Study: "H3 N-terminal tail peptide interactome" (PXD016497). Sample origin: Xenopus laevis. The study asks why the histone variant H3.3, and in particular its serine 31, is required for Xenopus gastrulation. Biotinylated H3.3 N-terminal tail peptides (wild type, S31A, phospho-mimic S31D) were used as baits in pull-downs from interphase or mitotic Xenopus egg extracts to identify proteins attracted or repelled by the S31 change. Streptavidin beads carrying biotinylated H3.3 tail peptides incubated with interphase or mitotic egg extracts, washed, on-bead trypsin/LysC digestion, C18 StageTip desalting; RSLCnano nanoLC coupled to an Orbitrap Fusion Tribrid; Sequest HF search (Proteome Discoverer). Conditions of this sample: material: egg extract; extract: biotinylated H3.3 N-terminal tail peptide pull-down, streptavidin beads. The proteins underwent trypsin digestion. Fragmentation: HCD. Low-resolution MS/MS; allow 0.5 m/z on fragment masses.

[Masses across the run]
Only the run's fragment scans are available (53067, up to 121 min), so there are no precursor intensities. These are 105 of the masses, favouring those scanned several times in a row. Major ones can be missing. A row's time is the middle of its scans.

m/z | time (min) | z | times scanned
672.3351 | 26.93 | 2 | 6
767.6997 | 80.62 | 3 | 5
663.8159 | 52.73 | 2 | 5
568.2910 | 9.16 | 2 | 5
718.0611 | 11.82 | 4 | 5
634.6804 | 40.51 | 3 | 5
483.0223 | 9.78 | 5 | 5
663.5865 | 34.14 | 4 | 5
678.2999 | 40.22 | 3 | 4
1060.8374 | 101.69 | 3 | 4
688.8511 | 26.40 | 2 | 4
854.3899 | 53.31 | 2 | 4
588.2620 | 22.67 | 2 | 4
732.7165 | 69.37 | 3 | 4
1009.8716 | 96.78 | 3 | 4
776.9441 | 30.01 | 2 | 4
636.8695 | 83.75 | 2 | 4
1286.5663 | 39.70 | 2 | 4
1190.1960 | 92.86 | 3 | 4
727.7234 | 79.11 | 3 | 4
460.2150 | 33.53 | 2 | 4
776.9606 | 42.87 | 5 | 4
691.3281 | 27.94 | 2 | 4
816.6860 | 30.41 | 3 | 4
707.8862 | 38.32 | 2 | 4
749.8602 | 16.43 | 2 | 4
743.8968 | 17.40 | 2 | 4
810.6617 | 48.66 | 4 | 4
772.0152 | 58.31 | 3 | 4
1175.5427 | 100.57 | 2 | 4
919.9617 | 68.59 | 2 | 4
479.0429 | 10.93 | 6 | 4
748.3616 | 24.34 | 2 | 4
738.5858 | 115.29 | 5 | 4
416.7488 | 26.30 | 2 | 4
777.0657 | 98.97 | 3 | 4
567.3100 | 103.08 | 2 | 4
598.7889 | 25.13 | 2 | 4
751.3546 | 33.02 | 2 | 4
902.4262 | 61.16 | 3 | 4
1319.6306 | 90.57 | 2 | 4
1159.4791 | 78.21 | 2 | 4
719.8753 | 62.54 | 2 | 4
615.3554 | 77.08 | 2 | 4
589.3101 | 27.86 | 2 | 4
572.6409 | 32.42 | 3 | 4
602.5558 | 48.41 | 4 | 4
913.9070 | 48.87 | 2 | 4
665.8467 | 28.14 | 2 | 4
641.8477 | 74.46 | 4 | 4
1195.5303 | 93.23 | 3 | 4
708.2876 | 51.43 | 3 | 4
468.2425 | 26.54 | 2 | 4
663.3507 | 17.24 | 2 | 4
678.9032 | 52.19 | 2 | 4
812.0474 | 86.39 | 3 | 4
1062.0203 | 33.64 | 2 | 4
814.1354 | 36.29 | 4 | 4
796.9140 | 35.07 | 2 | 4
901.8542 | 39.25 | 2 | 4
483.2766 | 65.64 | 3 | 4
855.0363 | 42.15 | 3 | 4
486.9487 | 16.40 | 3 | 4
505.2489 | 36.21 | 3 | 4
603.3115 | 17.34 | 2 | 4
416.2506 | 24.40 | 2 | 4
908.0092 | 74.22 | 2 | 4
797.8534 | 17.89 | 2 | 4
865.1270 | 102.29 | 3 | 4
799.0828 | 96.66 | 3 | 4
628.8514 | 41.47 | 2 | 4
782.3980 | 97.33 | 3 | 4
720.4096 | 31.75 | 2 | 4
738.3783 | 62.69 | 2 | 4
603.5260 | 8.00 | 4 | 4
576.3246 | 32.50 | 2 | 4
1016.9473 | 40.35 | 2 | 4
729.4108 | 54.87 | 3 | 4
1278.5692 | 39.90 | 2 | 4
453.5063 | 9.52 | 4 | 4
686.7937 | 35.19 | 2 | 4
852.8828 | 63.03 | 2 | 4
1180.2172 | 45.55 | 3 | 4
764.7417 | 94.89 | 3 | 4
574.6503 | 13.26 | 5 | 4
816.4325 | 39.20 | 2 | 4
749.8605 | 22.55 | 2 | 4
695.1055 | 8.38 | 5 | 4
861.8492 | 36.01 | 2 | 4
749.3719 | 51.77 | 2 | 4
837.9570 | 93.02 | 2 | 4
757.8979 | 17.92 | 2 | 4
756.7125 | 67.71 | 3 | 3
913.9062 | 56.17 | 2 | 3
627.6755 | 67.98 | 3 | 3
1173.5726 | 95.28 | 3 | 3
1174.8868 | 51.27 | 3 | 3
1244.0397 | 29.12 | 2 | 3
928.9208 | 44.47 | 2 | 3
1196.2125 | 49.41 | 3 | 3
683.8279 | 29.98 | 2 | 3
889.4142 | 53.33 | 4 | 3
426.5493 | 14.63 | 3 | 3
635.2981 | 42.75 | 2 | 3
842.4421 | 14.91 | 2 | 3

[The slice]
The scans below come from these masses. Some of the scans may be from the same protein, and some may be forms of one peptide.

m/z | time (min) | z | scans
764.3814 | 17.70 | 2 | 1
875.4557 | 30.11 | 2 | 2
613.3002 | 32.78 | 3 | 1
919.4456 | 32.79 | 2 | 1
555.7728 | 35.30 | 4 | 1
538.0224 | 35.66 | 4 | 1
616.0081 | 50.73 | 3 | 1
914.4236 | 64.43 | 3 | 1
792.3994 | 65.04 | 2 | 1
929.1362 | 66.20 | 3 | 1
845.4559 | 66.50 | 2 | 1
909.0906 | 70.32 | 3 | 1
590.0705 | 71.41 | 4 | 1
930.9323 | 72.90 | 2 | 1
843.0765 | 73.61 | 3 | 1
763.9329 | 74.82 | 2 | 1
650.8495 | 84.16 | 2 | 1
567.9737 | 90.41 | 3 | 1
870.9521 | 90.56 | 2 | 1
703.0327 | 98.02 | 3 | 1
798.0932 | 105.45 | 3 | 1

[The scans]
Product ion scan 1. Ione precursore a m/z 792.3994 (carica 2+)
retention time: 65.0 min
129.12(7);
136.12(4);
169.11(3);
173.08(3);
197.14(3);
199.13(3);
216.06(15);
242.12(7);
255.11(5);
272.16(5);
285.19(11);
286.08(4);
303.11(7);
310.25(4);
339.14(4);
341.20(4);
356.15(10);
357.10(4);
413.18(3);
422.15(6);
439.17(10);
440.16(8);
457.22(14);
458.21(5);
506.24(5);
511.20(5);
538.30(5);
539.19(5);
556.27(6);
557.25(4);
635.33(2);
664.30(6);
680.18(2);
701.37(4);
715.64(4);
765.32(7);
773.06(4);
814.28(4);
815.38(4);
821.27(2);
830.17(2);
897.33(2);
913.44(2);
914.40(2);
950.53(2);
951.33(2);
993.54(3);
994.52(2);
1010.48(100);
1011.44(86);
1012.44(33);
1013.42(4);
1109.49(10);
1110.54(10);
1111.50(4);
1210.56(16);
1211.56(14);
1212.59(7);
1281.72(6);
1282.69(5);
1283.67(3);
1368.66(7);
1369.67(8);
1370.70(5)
Peaks accounted for: 272.16 y2 +PR | 701.37 y5 +CYY | 814.28 y6 +L | 913.44 y7 +V | 1010.48 y8 +P | 1109.49 y9 +V | 1210.56 y10 +T | 1281.72 y11 +A | 1368.66 y12 +S | 216.06 b2 +TN | 303.11 b3 +S | 255.11 y2-NH3 | 993.54 y8-NH3 | 199.13 b2-NH3 | 285.19 b3-H2O | 356.15 b4-H2O | 457.22 b5-H2O | 556.27 b6-H2O | 136.12 immonium Y | 1211.56 y10 M+1 | 1282.69 y11 M+1
Assignment: TNSATVPVLCYYPR
Confidence: 0.99

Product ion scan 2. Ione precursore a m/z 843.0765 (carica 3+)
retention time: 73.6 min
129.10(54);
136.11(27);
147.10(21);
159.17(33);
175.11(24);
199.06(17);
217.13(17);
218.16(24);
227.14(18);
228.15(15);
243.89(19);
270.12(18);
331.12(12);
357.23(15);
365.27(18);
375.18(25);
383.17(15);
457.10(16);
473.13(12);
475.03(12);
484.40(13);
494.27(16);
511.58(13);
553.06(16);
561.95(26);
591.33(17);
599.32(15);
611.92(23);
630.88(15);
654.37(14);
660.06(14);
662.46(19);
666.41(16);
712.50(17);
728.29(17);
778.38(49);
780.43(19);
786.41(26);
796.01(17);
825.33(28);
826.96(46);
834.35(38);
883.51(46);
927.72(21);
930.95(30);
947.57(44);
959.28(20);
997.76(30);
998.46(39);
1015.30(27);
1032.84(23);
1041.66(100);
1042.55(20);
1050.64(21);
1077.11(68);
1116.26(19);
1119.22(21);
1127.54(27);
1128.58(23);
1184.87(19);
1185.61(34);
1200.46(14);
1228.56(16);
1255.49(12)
Peaks accounted for: 147.10 y1 +K | 218.16 y2 +A | 365.27 y3 +F | 654.37 y6 +AAF | 666.41 y12++ | 826.96 y15++ +SYA | 883.51 y16++ +L | 947.57 y17++ +Q | 998.46 y18++ +T | 1041.66 y19++ +S | 1077.11 y20++ +A | 1228.56 y23++ +SSE | 159.17 b2 +AS | 375.18 b4 +SE | 129.10 y1-H2O | 494.27 y4-H2O | 357.23 b4-H2O | 712.50 b15-H2O++ or y20-H2O+++ | 136.11 immonium Y
Assignment: ASSEASTQLSYASTGREFAAFFAK
Confidence: 0.99

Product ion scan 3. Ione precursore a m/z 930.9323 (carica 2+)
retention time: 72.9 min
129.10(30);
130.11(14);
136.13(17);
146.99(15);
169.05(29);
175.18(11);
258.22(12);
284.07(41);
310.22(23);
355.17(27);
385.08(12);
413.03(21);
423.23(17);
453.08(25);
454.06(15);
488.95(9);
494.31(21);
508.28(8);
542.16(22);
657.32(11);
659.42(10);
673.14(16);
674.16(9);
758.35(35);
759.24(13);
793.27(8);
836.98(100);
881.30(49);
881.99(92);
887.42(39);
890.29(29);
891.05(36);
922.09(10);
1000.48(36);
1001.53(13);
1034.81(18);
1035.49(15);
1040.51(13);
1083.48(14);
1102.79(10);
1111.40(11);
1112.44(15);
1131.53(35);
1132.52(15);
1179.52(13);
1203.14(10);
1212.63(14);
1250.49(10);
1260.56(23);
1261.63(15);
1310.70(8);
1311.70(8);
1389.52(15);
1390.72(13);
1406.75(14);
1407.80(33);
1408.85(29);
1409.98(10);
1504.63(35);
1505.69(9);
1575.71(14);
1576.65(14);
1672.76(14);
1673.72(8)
Peaks accounted for: 146.99 y1 +K | 310.22 y2 +Y | 423.23 y3 +L | 494.31 y4 +A | 657.32 y5 +Y | 758.35 y6 +T | 887.42 y7 +E | 1000.48 y8 +L | 1131.53 y9 +M | 1260.56 y10 +E | 1389.52 y11 +E | 1504.63 y12 +D | 1575.71 y13 +A | 1672.76 y14 +P | 836.98 y14++ | 129.10 y1-H2O | 258.22 a3 | 922.09 precursor-H2O++ | 136.13 immonium Y | 759.24 y6 M+1 | 1001.53 y8 M+1 | 1132.52 y9 M+1 | 1261.63 y10 M+1 | 1390.72 y11 M+1 | 1505.69 y12 M+1 | 1576.65 y13 M+1 | 1673.72 y14 M+1
Assignment: STPADEEMLETYALYK
Confidence: 0.99

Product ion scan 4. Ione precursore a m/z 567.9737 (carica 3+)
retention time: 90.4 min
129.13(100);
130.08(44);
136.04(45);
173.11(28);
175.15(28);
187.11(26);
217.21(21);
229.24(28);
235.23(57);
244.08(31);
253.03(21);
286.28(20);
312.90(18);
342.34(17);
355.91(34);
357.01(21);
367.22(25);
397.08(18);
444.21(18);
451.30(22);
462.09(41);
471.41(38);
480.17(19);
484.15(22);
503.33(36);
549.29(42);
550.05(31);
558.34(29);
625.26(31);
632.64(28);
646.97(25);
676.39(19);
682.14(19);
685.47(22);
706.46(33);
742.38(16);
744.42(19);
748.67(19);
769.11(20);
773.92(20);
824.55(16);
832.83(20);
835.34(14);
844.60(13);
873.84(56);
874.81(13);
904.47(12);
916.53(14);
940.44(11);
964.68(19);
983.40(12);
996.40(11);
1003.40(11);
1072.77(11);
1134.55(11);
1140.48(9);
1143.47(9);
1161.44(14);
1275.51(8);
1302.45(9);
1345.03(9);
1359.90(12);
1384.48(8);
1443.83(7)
Peaks accounted for: 480.17 y4 | 706.46 y6 +LL | 835.34 y7 +E | 964.68 y8 +E | 1134.55 y10 +GL | 471.41 b4 | 625.26 b6 +PG | 996.40 b9 +LEE | 676.39 b12++ +LLE | 129.13 y1-H2O
Assignment: NKDLPGLEELLEGFK
Confidence: 0.99

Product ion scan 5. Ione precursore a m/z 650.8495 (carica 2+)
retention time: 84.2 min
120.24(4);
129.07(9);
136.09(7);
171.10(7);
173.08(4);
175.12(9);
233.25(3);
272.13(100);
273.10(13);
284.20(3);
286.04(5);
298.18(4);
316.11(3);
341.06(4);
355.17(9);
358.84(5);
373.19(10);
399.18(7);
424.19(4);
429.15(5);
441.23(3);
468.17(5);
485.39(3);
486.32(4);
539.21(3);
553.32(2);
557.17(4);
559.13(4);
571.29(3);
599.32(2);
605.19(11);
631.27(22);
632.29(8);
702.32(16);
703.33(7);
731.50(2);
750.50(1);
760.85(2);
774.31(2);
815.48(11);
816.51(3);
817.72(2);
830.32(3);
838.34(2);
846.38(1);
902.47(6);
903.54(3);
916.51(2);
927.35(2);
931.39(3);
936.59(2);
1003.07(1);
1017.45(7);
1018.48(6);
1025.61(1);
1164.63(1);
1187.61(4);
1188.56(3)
Peaks accounted for: 175.12 y1 +R | 272.13 y2 +P | 631.27 y5 +PFD | 702.32 y6 +A | 815.48 y7 +L | 902.47 y8 +S | 1017.45 y9 +D | 1187.61 y11 +GL | 171.10 b2 +LG | 284.20 b3 +L | 399.18 b4 +D | 486.32 b5 +S | 599.32 b6 +L | 468.17 b5-H2O | 571.29 a6 | 632.29 y5 M+1 | 703.33 y6 M+1 | 816.51 y7 M+1 | 903.54 y8 M+1 | 1018.48 y9 M+1 | 1188.56 y11 M+1
Assignment: LGLDSLAPFDPR
Confidence: 0.99

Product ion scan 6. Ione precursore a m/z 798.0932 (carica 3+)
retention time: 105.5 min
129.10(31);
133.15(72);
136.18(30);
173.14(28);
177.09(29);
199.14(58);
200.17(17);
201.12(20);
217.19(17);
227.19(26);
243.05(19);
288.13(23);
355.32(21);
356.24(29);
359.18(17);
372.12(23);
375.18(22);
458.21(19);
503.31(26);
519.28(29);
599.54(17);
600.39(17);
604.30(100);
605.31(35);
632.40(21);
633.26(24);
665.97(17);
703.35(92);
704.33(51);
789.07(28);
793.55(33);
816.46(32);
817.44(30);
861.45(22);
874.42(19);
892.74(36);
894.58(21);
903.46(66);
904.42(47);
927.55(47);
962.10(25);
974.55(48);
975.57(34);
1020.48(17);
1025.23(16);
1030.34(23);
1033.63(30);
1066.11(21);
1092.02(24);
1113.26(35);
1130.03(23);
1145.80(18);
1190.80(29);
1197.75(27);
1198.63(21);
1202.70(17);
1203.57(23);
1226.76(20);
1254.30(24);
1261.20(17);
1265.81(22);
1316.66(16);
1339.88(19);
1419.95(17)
Peaks accounted for: 288.13 y2 +LR | 375.18 y3 +S | 503.31 y4 +Q | 604.30 y5 +T | 703.35 y6 +V | 816.46 y7 +L | 903.46 y8 +S | 227.19 b2 +II | 356.24 b3 +E | 519.28 b4 +Y | 632.40 b5 +L | 1202.70 b10 | 789.07 b14++ | 199.14 a2 | 974.55 y9 or b8 | 136.18 immonium Y | 605.31 y5 M+1 | 704.33 y6 M+1 | 904.42 y8 M+1
Assignment: IIEYLVQDDLSEASLVTQSLR
Confidence: 0.99

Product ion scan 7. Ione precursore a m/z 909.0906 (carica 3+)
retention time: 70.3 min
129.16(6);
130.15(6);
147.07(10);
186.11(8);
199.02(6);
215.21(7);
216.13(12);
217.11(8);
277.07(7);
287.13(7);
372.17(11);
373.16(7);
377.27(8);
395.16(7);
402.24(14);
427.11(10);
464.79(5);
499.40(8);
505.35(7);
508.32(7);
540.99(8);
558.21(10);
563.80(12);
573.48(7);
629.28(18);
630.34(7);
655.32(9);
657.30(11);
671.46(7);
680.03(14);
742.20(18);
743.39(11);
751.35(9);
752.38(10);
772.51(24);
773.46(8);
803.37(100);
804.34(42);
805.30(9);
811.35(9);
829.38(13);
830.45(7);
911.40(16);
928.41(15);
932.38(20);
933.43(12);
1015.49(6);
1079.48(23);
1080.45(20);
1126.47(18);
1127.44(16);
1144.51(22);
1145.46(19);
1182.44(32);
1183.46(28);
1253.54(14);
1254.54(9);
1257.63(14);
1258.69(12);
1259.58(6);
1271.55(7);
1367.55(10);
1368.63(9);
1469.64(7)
Peaks accounted for: 147.07 y1 +K | 377.27 y3 +MV | 505.35 y4 +Q | 803.37 y7 +PSN | 402.24 y7++ | 932.38 y8 +E | 1079.48 y9 +F | 1182.44 y10 +C | 1253.54 y11 +A | 1367.55 y12 +N | 372.17 b3 +AYH | 629.28 b5 +EQ | 742.20 b6 +L | 829.38 b7 +S | 928.41 b8 +V | 464.79 b8++ | 1015.49 b9 +S | 508.32 b9++ | 1144.51 b10 +E | 1257.63 b11 +I | 680.03 b12++ +T | 772.51 b14++ +NA | 129.16 y1-H2O | 130.15 y1-NH3 | 811.35 b7-H2O | 911.40 b8-NH3 | 1126.47 b10-H2O | 630.34 b5 M+1 | 743.39 b6 M+1 | 804.34 y7 M+1 | 830.45 b7 M+1 | 933.43 y8 M+1 | 1080.45 y9 M+1 | 1145.46 b10 M+1 | 1183.46 y10 M+1 | 1254.54 y11 M+1 | 1258.69 b11 M+1 | 1368.63 y12 M+1
Assignment: AYHEQLSVSEITNACFEPSNQMVK
Confidence: 0.99

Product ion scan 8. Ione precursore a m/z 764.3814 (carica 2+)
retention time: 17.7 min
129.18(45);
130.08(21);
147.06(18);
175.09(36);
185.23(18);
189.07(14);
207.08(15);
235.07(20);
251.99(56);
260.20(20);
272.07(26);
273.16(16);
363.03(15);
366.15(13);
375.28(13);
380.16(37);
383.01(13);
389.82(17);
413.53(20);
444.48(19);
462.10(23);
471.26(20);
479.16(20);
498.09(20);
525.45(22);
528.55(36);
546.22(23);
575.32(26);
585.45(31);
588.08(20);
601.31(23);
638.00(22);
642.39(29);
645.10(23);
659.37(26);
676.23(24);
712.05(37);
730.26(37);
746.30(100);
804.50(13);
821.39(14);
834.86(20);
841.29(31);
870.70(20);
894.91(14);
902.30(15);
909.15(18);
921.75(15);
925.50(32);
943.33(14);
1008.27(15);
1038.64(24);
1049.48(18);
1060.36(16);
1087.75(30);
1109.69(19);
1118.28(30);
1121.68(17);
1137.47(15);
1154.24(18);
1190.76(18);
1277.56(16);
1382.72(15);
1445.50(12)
Peaks accounted for: 147.06 y1 +K | 260.20 y2 +L | 585.45 y5 +PNN | 902.30 y8 +STE | 1049.48 y9 +F | 525.45 y9++ | 251.99 b2 +NH | 380.16 b3 +Q | 479.16 b4 +V | 943.33 b8 | 129.18 y1-H2O | 471.26 y4-NH3 | 235.07 b2-NH3 | 363.03 b3-NH3 | 462.10 b4-NH3 | 925.50 b8-H2O | 1137.47 b10-NH3
Assignment: NHQVFSTEPNNLK
Confidence: 0.99

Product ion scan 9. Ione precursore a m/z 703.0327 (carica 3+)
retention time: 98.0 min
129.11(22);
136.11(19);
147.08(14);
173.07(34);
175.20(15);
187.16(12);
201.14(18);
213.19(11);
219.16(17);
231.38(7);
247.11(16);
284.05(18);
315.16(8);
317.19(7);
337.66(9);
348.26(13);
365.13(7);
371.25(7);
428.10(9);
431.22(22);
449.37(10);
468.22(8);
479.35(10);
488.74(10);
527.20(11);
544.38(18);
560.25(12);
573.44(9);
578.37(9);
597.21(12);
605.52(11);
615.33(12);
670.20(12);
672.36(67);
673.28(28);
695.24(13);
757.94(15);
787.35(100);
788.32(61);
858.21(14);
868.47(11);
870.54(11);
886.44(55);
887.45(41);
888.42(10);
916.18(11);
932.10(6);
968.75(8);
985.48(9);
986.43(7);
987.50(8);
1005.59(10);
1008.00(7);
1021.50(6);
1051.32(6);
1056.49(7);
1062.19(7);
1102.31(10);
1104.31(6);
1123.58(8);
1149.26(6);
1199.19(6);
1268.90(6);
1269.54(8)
Peaks accounted for: 175.20 y1 +R | 317.19 y3 +AA | 431.22 y4 +N | 544.38 y5 +L | 615.33 y6 +A | 672.36 y7 +G | 787.35 y8 +D | 886.44 y9 +V | 985.48 y10 +V | 1056.49 y11 +A | 201.14 b2 +TV | 348.26 b3 +F | 449.37 b4 +T | 695.24 b6 +FV | 527.20 y5-NH3 | 868.47 y9-H2O | 173.07 a2 | 673.28 y7 M+1 | 788.32 y8 M+1 | 986.43 y10 M+1
Assignment: TVFTFVGSPDAVVDGALNAAR
Confidence: 0.99

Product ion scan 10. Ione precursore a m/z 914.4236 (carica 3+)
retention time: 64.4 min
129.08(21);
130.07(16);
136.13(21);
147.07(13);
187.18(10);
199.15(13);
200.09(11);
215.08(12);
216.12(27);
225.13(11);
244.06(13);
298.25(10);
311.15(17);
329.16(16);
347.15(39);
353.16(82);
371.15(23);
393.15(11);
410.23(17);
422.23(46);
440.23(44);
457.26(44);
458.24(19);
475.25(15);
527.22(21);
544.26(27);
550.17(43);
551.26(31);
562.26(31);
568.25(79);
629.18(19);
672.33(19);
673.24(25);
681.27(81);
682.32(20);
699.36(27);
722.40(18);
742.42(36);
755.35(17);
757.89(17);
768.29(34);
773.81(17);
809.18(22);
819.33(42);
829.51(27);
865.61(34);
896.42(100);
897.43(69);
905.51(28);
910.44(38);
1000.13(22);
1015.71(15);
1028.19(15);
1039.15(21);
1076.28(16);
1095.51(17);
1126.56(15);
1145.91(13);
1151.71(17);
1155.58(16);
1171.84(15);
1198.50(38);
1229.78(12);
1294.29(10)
Compared with scan 7, the neutral mass is about 16.00 Da heavier. The peaks in common include scan 7's b6, b7 and y1. Shifted by that mass, divided by the ion's charge: scan 7's y3 to 393.15, y7 to 819.33, y7++ to 410.23, y9 to 1095.51, y10 to 1198.50.
Peaks accounted for: 147.07 y1 +K | 393.15 y3 +M(ox)V | 722.40 y6 +SNQ | 819.33 y7 +P | 410.23 y7++ | 1095.51 y9 +FE | 1198.50 y10 +C | 742.42 b6 | 829.51 b7 +S | 129.08 y1-H2O | 910.44 b8-H2O | 1126.56 b10-H2O | 629.18 b5 or b11++ | 136.13 immonium Y
Assignment: AYHEQLSVSEITNACFEPSNQM(ox)VK
Confidence: 0.90

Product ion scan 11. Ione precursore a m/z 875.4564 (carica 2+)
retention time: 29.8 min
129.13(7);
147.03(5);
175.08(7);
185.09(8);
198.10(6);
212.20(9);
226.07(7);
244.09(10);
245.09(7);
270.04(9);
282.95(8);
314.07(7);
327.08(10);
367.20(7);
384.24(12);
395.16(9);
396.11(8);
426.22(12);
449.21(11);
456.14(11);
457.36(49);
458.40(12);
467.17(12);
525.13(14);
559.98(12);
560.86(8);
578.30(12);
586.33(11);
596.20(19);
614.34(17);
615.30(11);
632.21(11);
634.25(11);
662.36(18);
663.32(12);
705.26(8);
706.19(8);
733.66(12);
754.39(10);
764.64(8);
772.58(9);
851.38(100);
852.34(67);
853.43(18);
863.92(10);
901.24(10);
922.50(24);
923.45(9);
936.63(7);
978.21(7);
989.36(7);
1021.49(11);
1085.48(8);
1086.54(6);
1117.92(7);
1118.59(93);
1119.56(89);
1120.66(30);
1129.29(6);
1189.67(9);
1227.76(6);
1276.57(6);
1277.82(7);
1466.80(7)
Peaks accounted for: 147.03 y1 +K | 457.36 y5 | 586.33 y6 +E | 754.39 y8 +PA | 851.38 y9 +P | 426.22 y9++ | 922.50 y10 +A | 1021.49 y11 +V | 1118.59 y12 +P | 559.98 y12++ | 1189.67 y13 +A | 244.09 b3 +AAT | 632.21 b7 | 129.13 y1-H2O | 226.07 b3-H2O | 327.08 b4-H2O | 456.14 b5-H2O | 614.34 b7-H2O | 458.40 y5 M+1 | 852.34 y9 M+1 | 923.45 y10 M+1
Assignment: AATTESAPVAPPAEPAAAK
Confidence: 0.99

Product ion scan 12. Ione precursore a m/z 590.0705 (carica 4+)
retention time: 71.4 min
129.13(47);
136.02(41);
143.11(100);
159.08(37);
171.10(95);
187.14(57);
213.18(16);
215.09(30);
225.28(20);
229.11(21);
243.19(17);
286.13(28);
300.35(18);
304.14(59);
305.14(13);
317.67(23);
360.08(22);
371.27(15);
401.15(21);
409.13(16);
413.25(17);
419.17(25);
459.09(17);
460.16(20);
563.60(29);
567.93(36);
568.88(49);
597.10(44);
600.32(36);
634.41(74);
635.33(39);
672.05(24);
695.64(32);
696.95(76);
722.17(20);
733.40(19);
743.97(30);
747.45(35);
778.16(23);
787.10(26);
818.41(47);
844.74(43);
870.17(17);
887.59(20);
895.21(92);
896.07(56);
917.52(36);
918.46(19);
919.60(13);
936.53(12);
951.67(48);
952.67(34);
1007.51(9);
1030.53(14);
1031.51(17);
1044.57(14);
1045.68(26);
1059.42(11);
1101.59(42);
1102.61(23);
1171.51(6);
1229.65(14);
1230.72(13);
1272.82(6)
Peaks accounted for: 304.14 y2 +ER | 419.17 y3 +D | 634.41 y5 +SK | 317.67 y5++ | 747.45 y6 +L | 818.41 y7 +A | 917.52 y8 +V | 1030.53 y9 +I | 1101.59 y10 +A | 1229.65 y11 +K | 787.10 y14++ +EDV | 844.74 y15++ +D | 563.60 y15+++ | 895.21 y16++ +T | 597.10 y16+++ | 951.67 y17++ +L | 1044.57 y19++ +GE | 696.95 y19+++ | 171.10 b2 +VA | 286.13 y2-H2O | 401.15 y3-H2O | 143.11 a2 | 635.33 y5 M+1 | 918.46 y8 M+1 | 1102.61 y10 M+1 | 1230.72 y11 M+1
Assignment: VAVGELTDEDVKAIVALSKDER
Confidence: 0.99

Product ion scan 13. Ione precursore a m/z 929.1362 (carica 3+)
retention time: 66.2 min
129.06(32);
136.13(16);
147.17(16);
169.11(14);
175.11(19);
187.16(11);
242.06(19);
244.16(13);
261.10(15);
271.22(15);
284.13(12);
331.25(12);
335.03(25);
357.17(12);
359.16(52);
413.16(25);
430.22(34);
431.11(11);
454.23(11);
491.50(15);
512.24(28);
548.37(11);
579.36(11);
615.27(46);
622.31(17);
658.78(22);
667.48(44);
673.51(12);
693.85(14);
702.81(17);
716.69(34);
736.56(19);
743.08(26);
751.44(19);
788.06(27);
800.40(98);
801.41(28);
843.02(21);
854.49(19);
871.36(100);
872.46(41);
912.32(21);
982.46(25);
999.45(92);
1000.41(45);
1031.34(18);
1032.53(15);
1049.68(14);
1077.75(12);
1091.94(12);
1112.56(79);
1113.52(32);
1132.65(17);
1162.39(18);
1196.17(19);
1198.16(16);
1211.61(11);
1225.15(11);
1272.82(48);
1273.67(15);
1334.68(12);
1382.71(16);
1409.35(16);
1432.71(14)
Peaks accounted for: 175.11 y1 +R | 359.16 y3 +PS | 430.22 y4 +A | 615.27 y6 +GQ | 800.40 y8 +GQ | 871.36 y9 +A | 999.45 y10 +Q | 1112.56 y11 +L | 1211.61 y12 +V | 1382.71 y14 +GN | 1272.82 y24++ | 129.06 b2 +AG | 242.06 b3 +I | 702.81 b13++ | 788.06 b15++ +GN | 244.16 y2-H2O | 413.16 y4-NH3 | 982.46 y10-NH3 or a10 | 136.13 immonium Y | 431.11 y4 M+1 | 801.41 y8 M+1 | 872.46 y9 M+1 | 1000.41 y10 M+1 | 1113.52 y11 M+1
Assignment: AGIPADEVKEVYMGNVLQAGQGQAPSR
Confidence: 0.99

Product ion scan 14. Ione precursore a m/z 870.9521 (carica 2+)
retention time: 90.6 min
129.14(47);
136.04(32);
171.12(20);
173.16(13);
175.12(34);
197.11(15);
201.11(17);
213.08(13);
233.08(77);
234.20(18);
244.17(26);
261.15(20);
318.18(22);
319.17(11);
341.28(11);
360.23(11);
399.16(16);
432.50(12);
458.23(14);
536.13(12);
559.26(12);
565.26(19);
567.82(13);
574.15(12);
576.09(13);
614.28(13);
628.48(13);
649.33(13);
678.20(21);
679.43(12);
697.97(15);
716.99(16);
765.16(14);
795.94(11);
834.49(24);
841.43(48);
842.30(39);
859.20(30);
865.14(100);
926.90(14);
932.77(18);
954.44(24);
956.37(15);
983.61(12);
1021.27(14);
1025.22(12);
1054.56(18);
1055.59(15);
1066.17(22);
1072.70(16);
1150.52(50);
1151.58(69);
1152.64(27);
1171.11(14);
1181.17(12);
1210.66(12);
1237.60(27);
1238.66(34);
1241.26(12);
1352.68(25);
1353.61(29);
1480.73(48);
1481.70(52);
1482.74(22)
Peaks accounted for: 175.12 y1 +R | 565.26 y5 | 678.20 y6 +I | 841.43 y7 +Y | 954.44 y8 +I | 1150.52 y10 +PV | 576.09 y10++ | 1237.60 y11 +S | 1352.68 y12 +D | 1480.73 y14 +GA | 261.15 b2 +FI | 318.18 b3 +G | 233.08 a2 | 136.04 immonium Y | 1481.70 y14 M+1
Assignment: FIGADSPVIYITCSVR
Confidence: 0.99

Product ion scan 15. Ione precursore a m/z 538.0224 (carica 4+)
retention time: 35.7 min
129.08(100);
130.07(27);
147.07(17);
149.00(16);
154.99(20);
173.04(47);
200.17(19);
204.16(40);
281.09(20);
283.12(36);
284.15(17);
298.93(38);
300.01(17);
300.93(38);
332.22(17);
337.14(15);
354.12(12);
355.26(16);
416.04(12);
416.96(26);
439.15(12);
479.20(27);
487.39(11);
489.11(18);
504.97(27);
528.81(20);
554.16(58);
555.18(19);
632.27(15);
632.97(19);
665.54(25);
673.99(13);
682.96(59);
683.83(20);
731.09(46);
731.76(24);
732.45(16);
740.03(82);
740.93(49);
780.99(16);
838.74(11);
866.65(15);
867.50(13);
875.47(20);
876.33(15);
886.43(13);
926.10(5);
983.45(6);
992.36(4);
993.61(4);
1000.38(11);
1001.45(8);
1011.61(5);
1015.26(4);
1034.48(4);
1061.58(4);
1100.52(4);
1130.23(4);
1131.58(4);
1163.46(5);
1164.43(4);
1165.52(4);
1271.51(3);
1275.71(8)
Peaks accounted for: 147.07 y1 +K | 204.16 y2 +G | 332.22 y3 +K | 479.20 y4 +F | 354.12 y6++ +LD | 992.36 y9 +PGM | 632.27 y11++ +DR | 682.96 y12++ +T | 740.03 y13++ +N | 875.47 y16++ +GDV | 200.17 b2 +QA | 300.93 b3 +T | 886.43 b9 | 129.08 y1-H2O | 1131.58 y10-NH3 | 673.99 y12-H2O++ | 731.09 y13-H2O++ | 866.65 y16-H2O++ | 283.12 b3-H2O | 439.15 b5-H2O | 554.16 b6-H2O | 983.45 b10-H2O | 555.18 b6-H2O M+1
Assignment: QATVGDVNTDRPGMLDFKGK
Confidence: 0.99

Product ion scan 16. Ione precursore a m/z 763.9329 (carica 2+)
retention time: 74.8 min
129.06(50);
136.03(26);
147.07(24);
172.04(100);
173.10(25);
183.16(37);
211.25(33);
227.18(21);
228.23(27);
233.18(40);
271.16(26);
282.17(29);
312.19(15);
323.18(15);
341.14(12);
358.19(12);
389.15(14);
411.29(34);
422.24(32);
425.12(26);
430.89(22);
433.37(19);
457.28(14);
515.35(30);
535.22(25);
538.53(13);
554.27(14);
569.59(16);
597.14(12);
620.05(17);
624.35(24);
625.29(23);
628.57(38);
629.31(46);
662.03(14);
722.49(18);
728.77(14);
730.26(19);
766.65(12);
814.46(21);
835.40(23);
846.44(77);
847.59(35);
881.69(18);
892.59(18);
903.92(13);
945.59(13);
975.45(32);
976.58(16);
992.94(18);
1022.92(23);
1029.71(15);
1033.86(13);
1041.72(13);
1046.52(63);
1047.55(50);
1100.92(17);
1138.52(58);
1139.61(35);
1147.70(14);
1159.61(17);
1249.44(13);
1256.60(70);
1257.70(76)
Peaks accounted for: 147.07 y1 +K | 422.24 y3 +FQ | 846.44 y7 | 975.45 y8 +E | 1046.52 y9 +A | 1159.61 y10 +L | 1256.60 y11 +P | 629.31 y11++ | 172.04 b2 +GN | 271.16 b3 +V | 129.06 y1-H2O | 535.22 y4 or b6-NH3 | 847.59 y7 M+1 | 976.58 y8 M+1 | 1047.55 y9 M+1
Assignment: GNVPLAEPTILFQK
Confidence: 0.99

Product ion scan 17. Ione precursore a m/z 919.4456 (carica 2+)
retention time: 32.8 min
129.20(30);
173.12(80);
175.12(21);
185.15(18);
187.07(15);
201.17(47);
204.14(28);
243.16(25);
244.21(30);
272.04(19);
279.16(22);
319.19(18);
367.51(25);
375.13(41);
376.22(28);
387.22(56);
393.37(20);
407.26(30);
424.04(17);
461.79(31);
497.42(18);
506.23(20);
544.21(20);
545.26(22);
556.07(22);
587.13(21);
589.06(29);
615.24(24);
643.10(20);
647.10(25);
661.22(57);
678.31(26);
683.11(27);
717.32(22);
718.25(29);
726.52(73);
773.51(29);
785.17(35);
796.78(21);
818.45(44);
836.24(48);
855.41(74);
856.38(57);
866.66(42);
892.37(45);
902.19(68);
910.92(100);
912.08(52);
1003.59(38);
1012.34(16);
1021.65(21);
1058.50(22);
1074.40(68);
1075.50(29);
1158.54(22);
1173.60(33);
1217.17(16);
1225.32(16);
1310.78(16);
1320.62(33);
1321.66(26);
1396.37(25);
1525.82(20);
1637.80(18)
Peaks accounted for: 204.14 y2 +GK | 319.19 y3 +D | 717.32 y6 +RNK | 1074.40 y9 +NQD | 1173.60 y10 +V | 1320.62 y11 +F | 661.22 y11++ | 726.52 y12++ +M | 1637.80 y14 +AD | 201.17 b2 +SI | 272.04 b3 +A | 387.22 b4 +D | 129.20 y1-H2O | 187.07 y2-NH3 | 544.21 y5-NH3 | 173.12 a2 | 244.21 a3 | 910.92 precursor-H2O++ | 1075.50 y9 M+1 | 1321.66 y11 M+1
Assignment: SIADMFVNQDRNKDGK
Confidence: 0.99

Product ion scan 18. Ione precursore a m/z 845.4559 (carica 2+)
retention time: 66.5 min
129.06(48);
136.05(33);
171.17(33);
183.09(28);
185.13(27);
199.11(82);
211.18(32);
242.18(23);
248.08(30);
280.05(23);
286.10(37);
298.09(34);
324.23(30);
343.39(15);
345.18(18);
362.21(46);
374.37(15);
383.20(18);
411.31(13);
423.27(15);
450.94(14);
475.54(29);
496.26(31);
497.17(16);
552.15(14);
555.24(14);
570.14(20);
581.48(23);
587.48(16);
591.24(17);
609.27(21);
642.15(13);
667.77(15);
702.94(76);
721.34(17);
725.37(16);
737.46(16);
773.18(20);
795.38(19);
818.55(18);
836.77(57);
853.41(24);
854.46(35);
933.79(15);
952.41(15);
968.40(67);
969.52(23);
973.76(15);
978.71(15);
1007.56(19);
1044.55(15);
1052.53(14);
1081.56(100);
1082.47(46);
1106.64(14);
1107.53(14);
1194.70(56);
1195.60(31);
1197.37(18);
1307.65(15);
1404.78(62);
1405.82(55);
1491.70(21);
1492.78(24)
Peaks accounted for: 248.08 y2 +TK | 362.21 y3 +N | 725.37 y6 +SYI | 853.41 y7 +Q | 968.40 y8 +D | 1081.56 y9 +L | 1194.70 y10 +I | 1307.65 y11 +L | 1404.78 y12 +P | 702.94 y12++ | 1491.70 y13 +S | 199.11 b2 +TP | 286.10 b3 +S | 383.20 b4 +P | 496.26 b5 +L | 609.27 b6 +I | 1052.53 b10 | 129.06 y1-H2O | 345.18 y3-NH3 | 737.46 y13-H2O++ | 171.17 a2 | 836.77 precursor-H2O++ | 136.05 immonium Y | 969.52 y8 M+1 | 1082.47 y9 M+1 | 1195.60 y10 M+1 | 1405.82 y12 M+1 | 1492.78 y13 M+1
Assignment: TPSPLILDQSYINTK
Confidence: 0.99

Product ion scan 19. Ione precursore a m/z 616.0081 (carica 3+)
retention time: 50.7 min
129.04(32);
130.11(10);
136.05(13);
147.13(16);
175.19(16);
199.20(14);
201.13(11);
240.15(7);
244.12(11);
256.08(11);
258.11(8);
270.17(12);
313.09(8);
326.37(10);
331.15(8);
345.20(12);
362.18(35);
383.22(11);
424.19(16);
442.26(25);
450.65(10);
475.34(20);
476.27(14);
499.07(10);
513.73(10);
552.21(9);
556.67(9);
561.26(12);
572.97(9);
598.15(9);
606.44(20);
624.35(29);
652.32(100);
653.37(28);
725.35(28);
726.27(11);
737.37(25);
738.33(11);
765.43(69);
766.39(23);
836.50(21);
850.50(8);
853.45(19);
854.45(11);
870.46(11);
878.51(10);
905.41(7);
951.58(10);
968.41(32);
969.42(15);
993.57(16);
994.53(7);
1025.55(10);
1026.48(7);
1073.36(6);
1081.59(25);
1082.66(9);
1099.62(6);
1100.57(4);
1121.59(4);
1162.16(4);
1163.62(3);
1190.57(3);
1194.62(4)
Against scan 18, this peptide measures about 156.11 Da heavier. Recurring here: that scan's y3, y6, y7, y8, y9 and y10. Moved by the same mass: scan 18's b3 to 442.26 (b4 here), b5 to 652.32 (b6 here), b6 to 765.43 (b7 here).
Peaks accounted for: 147.13 y1 +K | 362.18 y3 +NT | 475.34 y4 +I | 725.35 y6 +SY | 853.45 y7 +Q | 968.41 y8 +D | 1081.59 y9 +L | 1194.62 y10 +I | 598.15 y10++ | 258.11 b2 +RT | 442.26 b4 +PS | 270.17 b5++ +P | 652.32 b6 +L | 765.43 b7 +I | 383.22 b7++ | 878.51 b8 +L | 993.57 b9 +D | 1121.59 b10 +Q | 561.26 b10++ | 850.50 b15++ | 345.20 y3-NH3 | 240.15 b2-H2O | 424.19 b4-H2O | 1190.57 b11-H2O | 624.35 a6 | 129.04 a1 or y1-H2O | 737.37 y13-H2O++ or a7 | 836.50 y15-H2O++ or y7-NH3 | 136.05 immonium Y | 653.37 b6 M+1 | 726.27 y6 M+1 | 766.39 b7 M+1 | 854.45 y7 M+1 | 969.42 y8 M+1 | 994.53 b9 M+1 | 1082.66 y9 M+1
Assignment: RTPSPLILDQSYINTK
Confidence: 0.99

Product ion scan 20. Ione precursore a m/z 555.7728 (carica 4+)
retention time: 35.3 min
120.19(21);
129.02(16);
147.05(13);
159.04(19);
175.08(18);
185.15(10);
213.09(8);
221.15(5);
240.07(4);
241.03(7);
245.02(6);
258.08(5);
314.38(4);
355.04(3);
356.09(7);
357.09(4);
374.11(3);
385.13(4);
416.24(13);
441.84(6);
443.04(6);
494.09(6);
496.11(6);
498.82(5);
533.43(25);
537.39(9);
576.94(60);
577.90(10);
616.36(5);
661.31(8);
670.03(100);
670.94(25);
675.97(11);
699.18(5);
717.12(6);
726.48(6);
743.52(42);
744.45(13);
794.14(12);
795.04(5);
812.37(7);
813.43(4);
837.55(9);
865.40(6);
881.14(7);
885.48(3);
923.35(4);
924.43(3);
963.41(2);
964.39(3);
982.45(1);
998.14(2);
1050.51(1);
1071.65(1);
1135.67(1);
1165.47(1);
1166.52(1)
Peaks accounted for: 175.08 y1 +R | 416.24 y3 +KL | 812.37 y7 | 533.43 y9++ +PR | 576.94 y10++ +S | 670.03 y11++ +W | 743.52 y12++ +F | 794.14 y13++ +T | 837.55 y14++ +S | 881.14 y15++ +S | 258.08 b2 +QE | 240.07 b2-H2O | 241.03 b2-NH3 | 355.04 b3-H2O | 443.04 b4-NH3 | 120.19 immonium F | 159.04 immonium W | 813.43 y7 M+1
Assignment: QEDSSSTFWSPRPSPDKLR
Confidence: 0.99

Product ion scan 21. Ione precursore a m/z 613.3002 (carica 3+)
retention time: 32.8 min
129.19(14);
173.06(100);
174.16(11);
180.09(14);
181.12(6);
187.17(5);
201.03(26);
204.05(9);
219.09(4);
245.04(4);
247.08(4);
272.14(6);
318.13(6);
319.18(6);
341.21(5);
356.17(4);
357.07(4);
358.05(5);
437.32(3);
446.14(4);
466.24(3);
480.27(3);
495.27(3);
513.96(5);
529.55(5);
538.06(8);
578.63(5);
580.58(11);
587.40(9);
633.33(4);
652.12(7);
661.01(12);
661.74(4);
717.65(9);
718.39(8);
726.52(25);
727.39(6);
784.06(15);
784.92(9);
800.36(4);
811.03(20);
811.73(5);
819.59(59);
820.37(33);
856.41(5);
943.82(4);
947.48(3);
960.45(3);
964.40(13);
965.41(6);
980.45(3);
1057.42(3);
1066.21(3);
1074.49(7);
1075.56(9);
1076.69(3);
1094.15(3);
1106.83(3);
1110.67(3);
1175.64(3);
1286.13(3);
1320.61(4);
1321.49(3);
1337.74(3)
The same neutral mass as scan 17, at another charge and at about the same time. Shared peaks include that scan's b2, b3, y2, y3, y9, y11, y11++ and y12++.
Peaks accounted for: 204.05 y2 +GK | 319.18 y3 +D | 960.45 y8 | 1074.49 y9 +N | 538.06 y9++ | 587.40 y10++ +V | 1320.61 y11 +F | 661.01 y11++ | 726.52 y12++ +M | 784.06 y13++ +D | 819.59 y14++ +A | 201.03 b2 +SI | 272.14 b3 +A | 187.17 y2-NH3 | 1057.42 y9-NH3 | 173.06 a2 | 717.65 y12-H2O++ or y12-NH3++ | 1321.49 y11 M+1
Assignment: SIADMFVNQDRNKDGK
Confidence: 0.99

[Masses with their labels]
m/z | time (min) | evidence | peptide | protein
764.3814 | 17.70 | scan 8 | NHQVFSTEPNNLK | Large ribosomal subunit protein eL28 (A0A974CGN8)
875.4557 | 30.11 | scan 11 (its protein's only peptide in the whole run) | AATTESAPVAPPAEPAAAK | Histone H1B-like (A0A8J1LSK8) (rests on one peptide)
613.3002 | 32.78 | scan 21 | SIADMFVNQDRNKDGK | fkbp10.L
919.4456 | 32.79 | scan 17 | SIADMFVNQDRNKDGK | fkbp10.L
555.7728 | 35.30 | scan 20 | QEDSSSTFWSPRPSPDKLR | Zona pellucida sperm-binding protein 3 (A0A8J0U2G9)
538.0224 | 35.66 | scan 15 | QATVGDVNTDRPGMLDFKGK | dbi.L
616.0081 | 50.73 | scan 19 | RTPSPLILDQSYINTK | ccnl1
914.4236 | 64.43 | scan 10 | AYHEQLSVSEITNACFEPSNQM(ox)VK | tuba5.L
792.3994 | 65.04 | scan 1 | TNSATVPVLCYYPR | Zona pellucida sperm-binding protein 3 (A0A8J0U2G9)
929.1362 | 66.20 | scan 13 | AGIPADEVKEVYMGNVLQAGQGQAPSR | acat1-a (or a close relative)
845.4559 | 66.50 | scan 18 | TPSPLILDQSYINTK | ccnl1
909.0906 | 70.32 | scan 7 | AYHEQLSVSEITNACFEPSNQMVK | tuba5.L
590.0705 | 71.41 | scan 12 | VAVGELTDEDVKAIVALSKDER | mcm2
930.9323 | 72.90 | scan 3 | STPADEEMLETYALYK | dbi.L
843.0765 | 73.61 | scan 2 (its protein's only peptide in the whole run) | ASSEASTQLSYASTGREFAAFFAK | Exocyst complex component Sec8 (Q52KN6) (rests on one peptide)
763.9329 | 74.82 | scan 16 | GNVPLAEPTILFQK | Microtubule-associated protein 1S (A0A1L8HXF7)
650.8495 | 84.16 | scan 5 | LGLDSLAPFDPR | Formimidoyltransferase-cyclodeaminase (A0A974BZQ9)
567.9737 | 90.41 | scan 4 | NKDLPGLEELLEGFK | myl6.L
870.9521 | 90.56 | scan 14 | FIGADSPVIYITCSVR | Zona pellucida sperm-binding protein 3 (A0A8J0U2G9)
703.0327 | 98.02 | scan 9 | TVFTFVGSPDAVVDGALNAAR | Formimidoyltransferase-cyclodeaminase (A0A974BZQ9)
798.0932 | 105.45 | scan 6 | IIEYLVQDDLSEASLVTQSLR | Formimidoyltransferase-cyclodeaminase (A0A974BZQ9)

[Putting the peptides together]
- Scans 1, 14 and 20: 3 peptides of Zona pellucida sperm-binding protein 3 (LOC108703555, A0A8J0U2G9). These scans cover residues 159-172, 273-291 and 299-314 of its 447 residues.
- Scans 3 and 15: 2 peptides of Acyl-CoA-binding domain-containing protein 5 (dbi.L, A1A638). These scans cover residues 47-82 of its 116 residues.
- Scans 5, 6 and 9: 3 peptides of Formimidoyltransferase-cyclodeaminase (XELAEV_18044802mg, A0A974BZQ9). These scans cover residues 47-67, 307-318 and 321-341 of its 551 residues.
- Scans 18 and 19: 2 peptides of Cyclin-L1 (ccnl1, Q6GN15). These scans cover residues 143-158 of its 496 residues.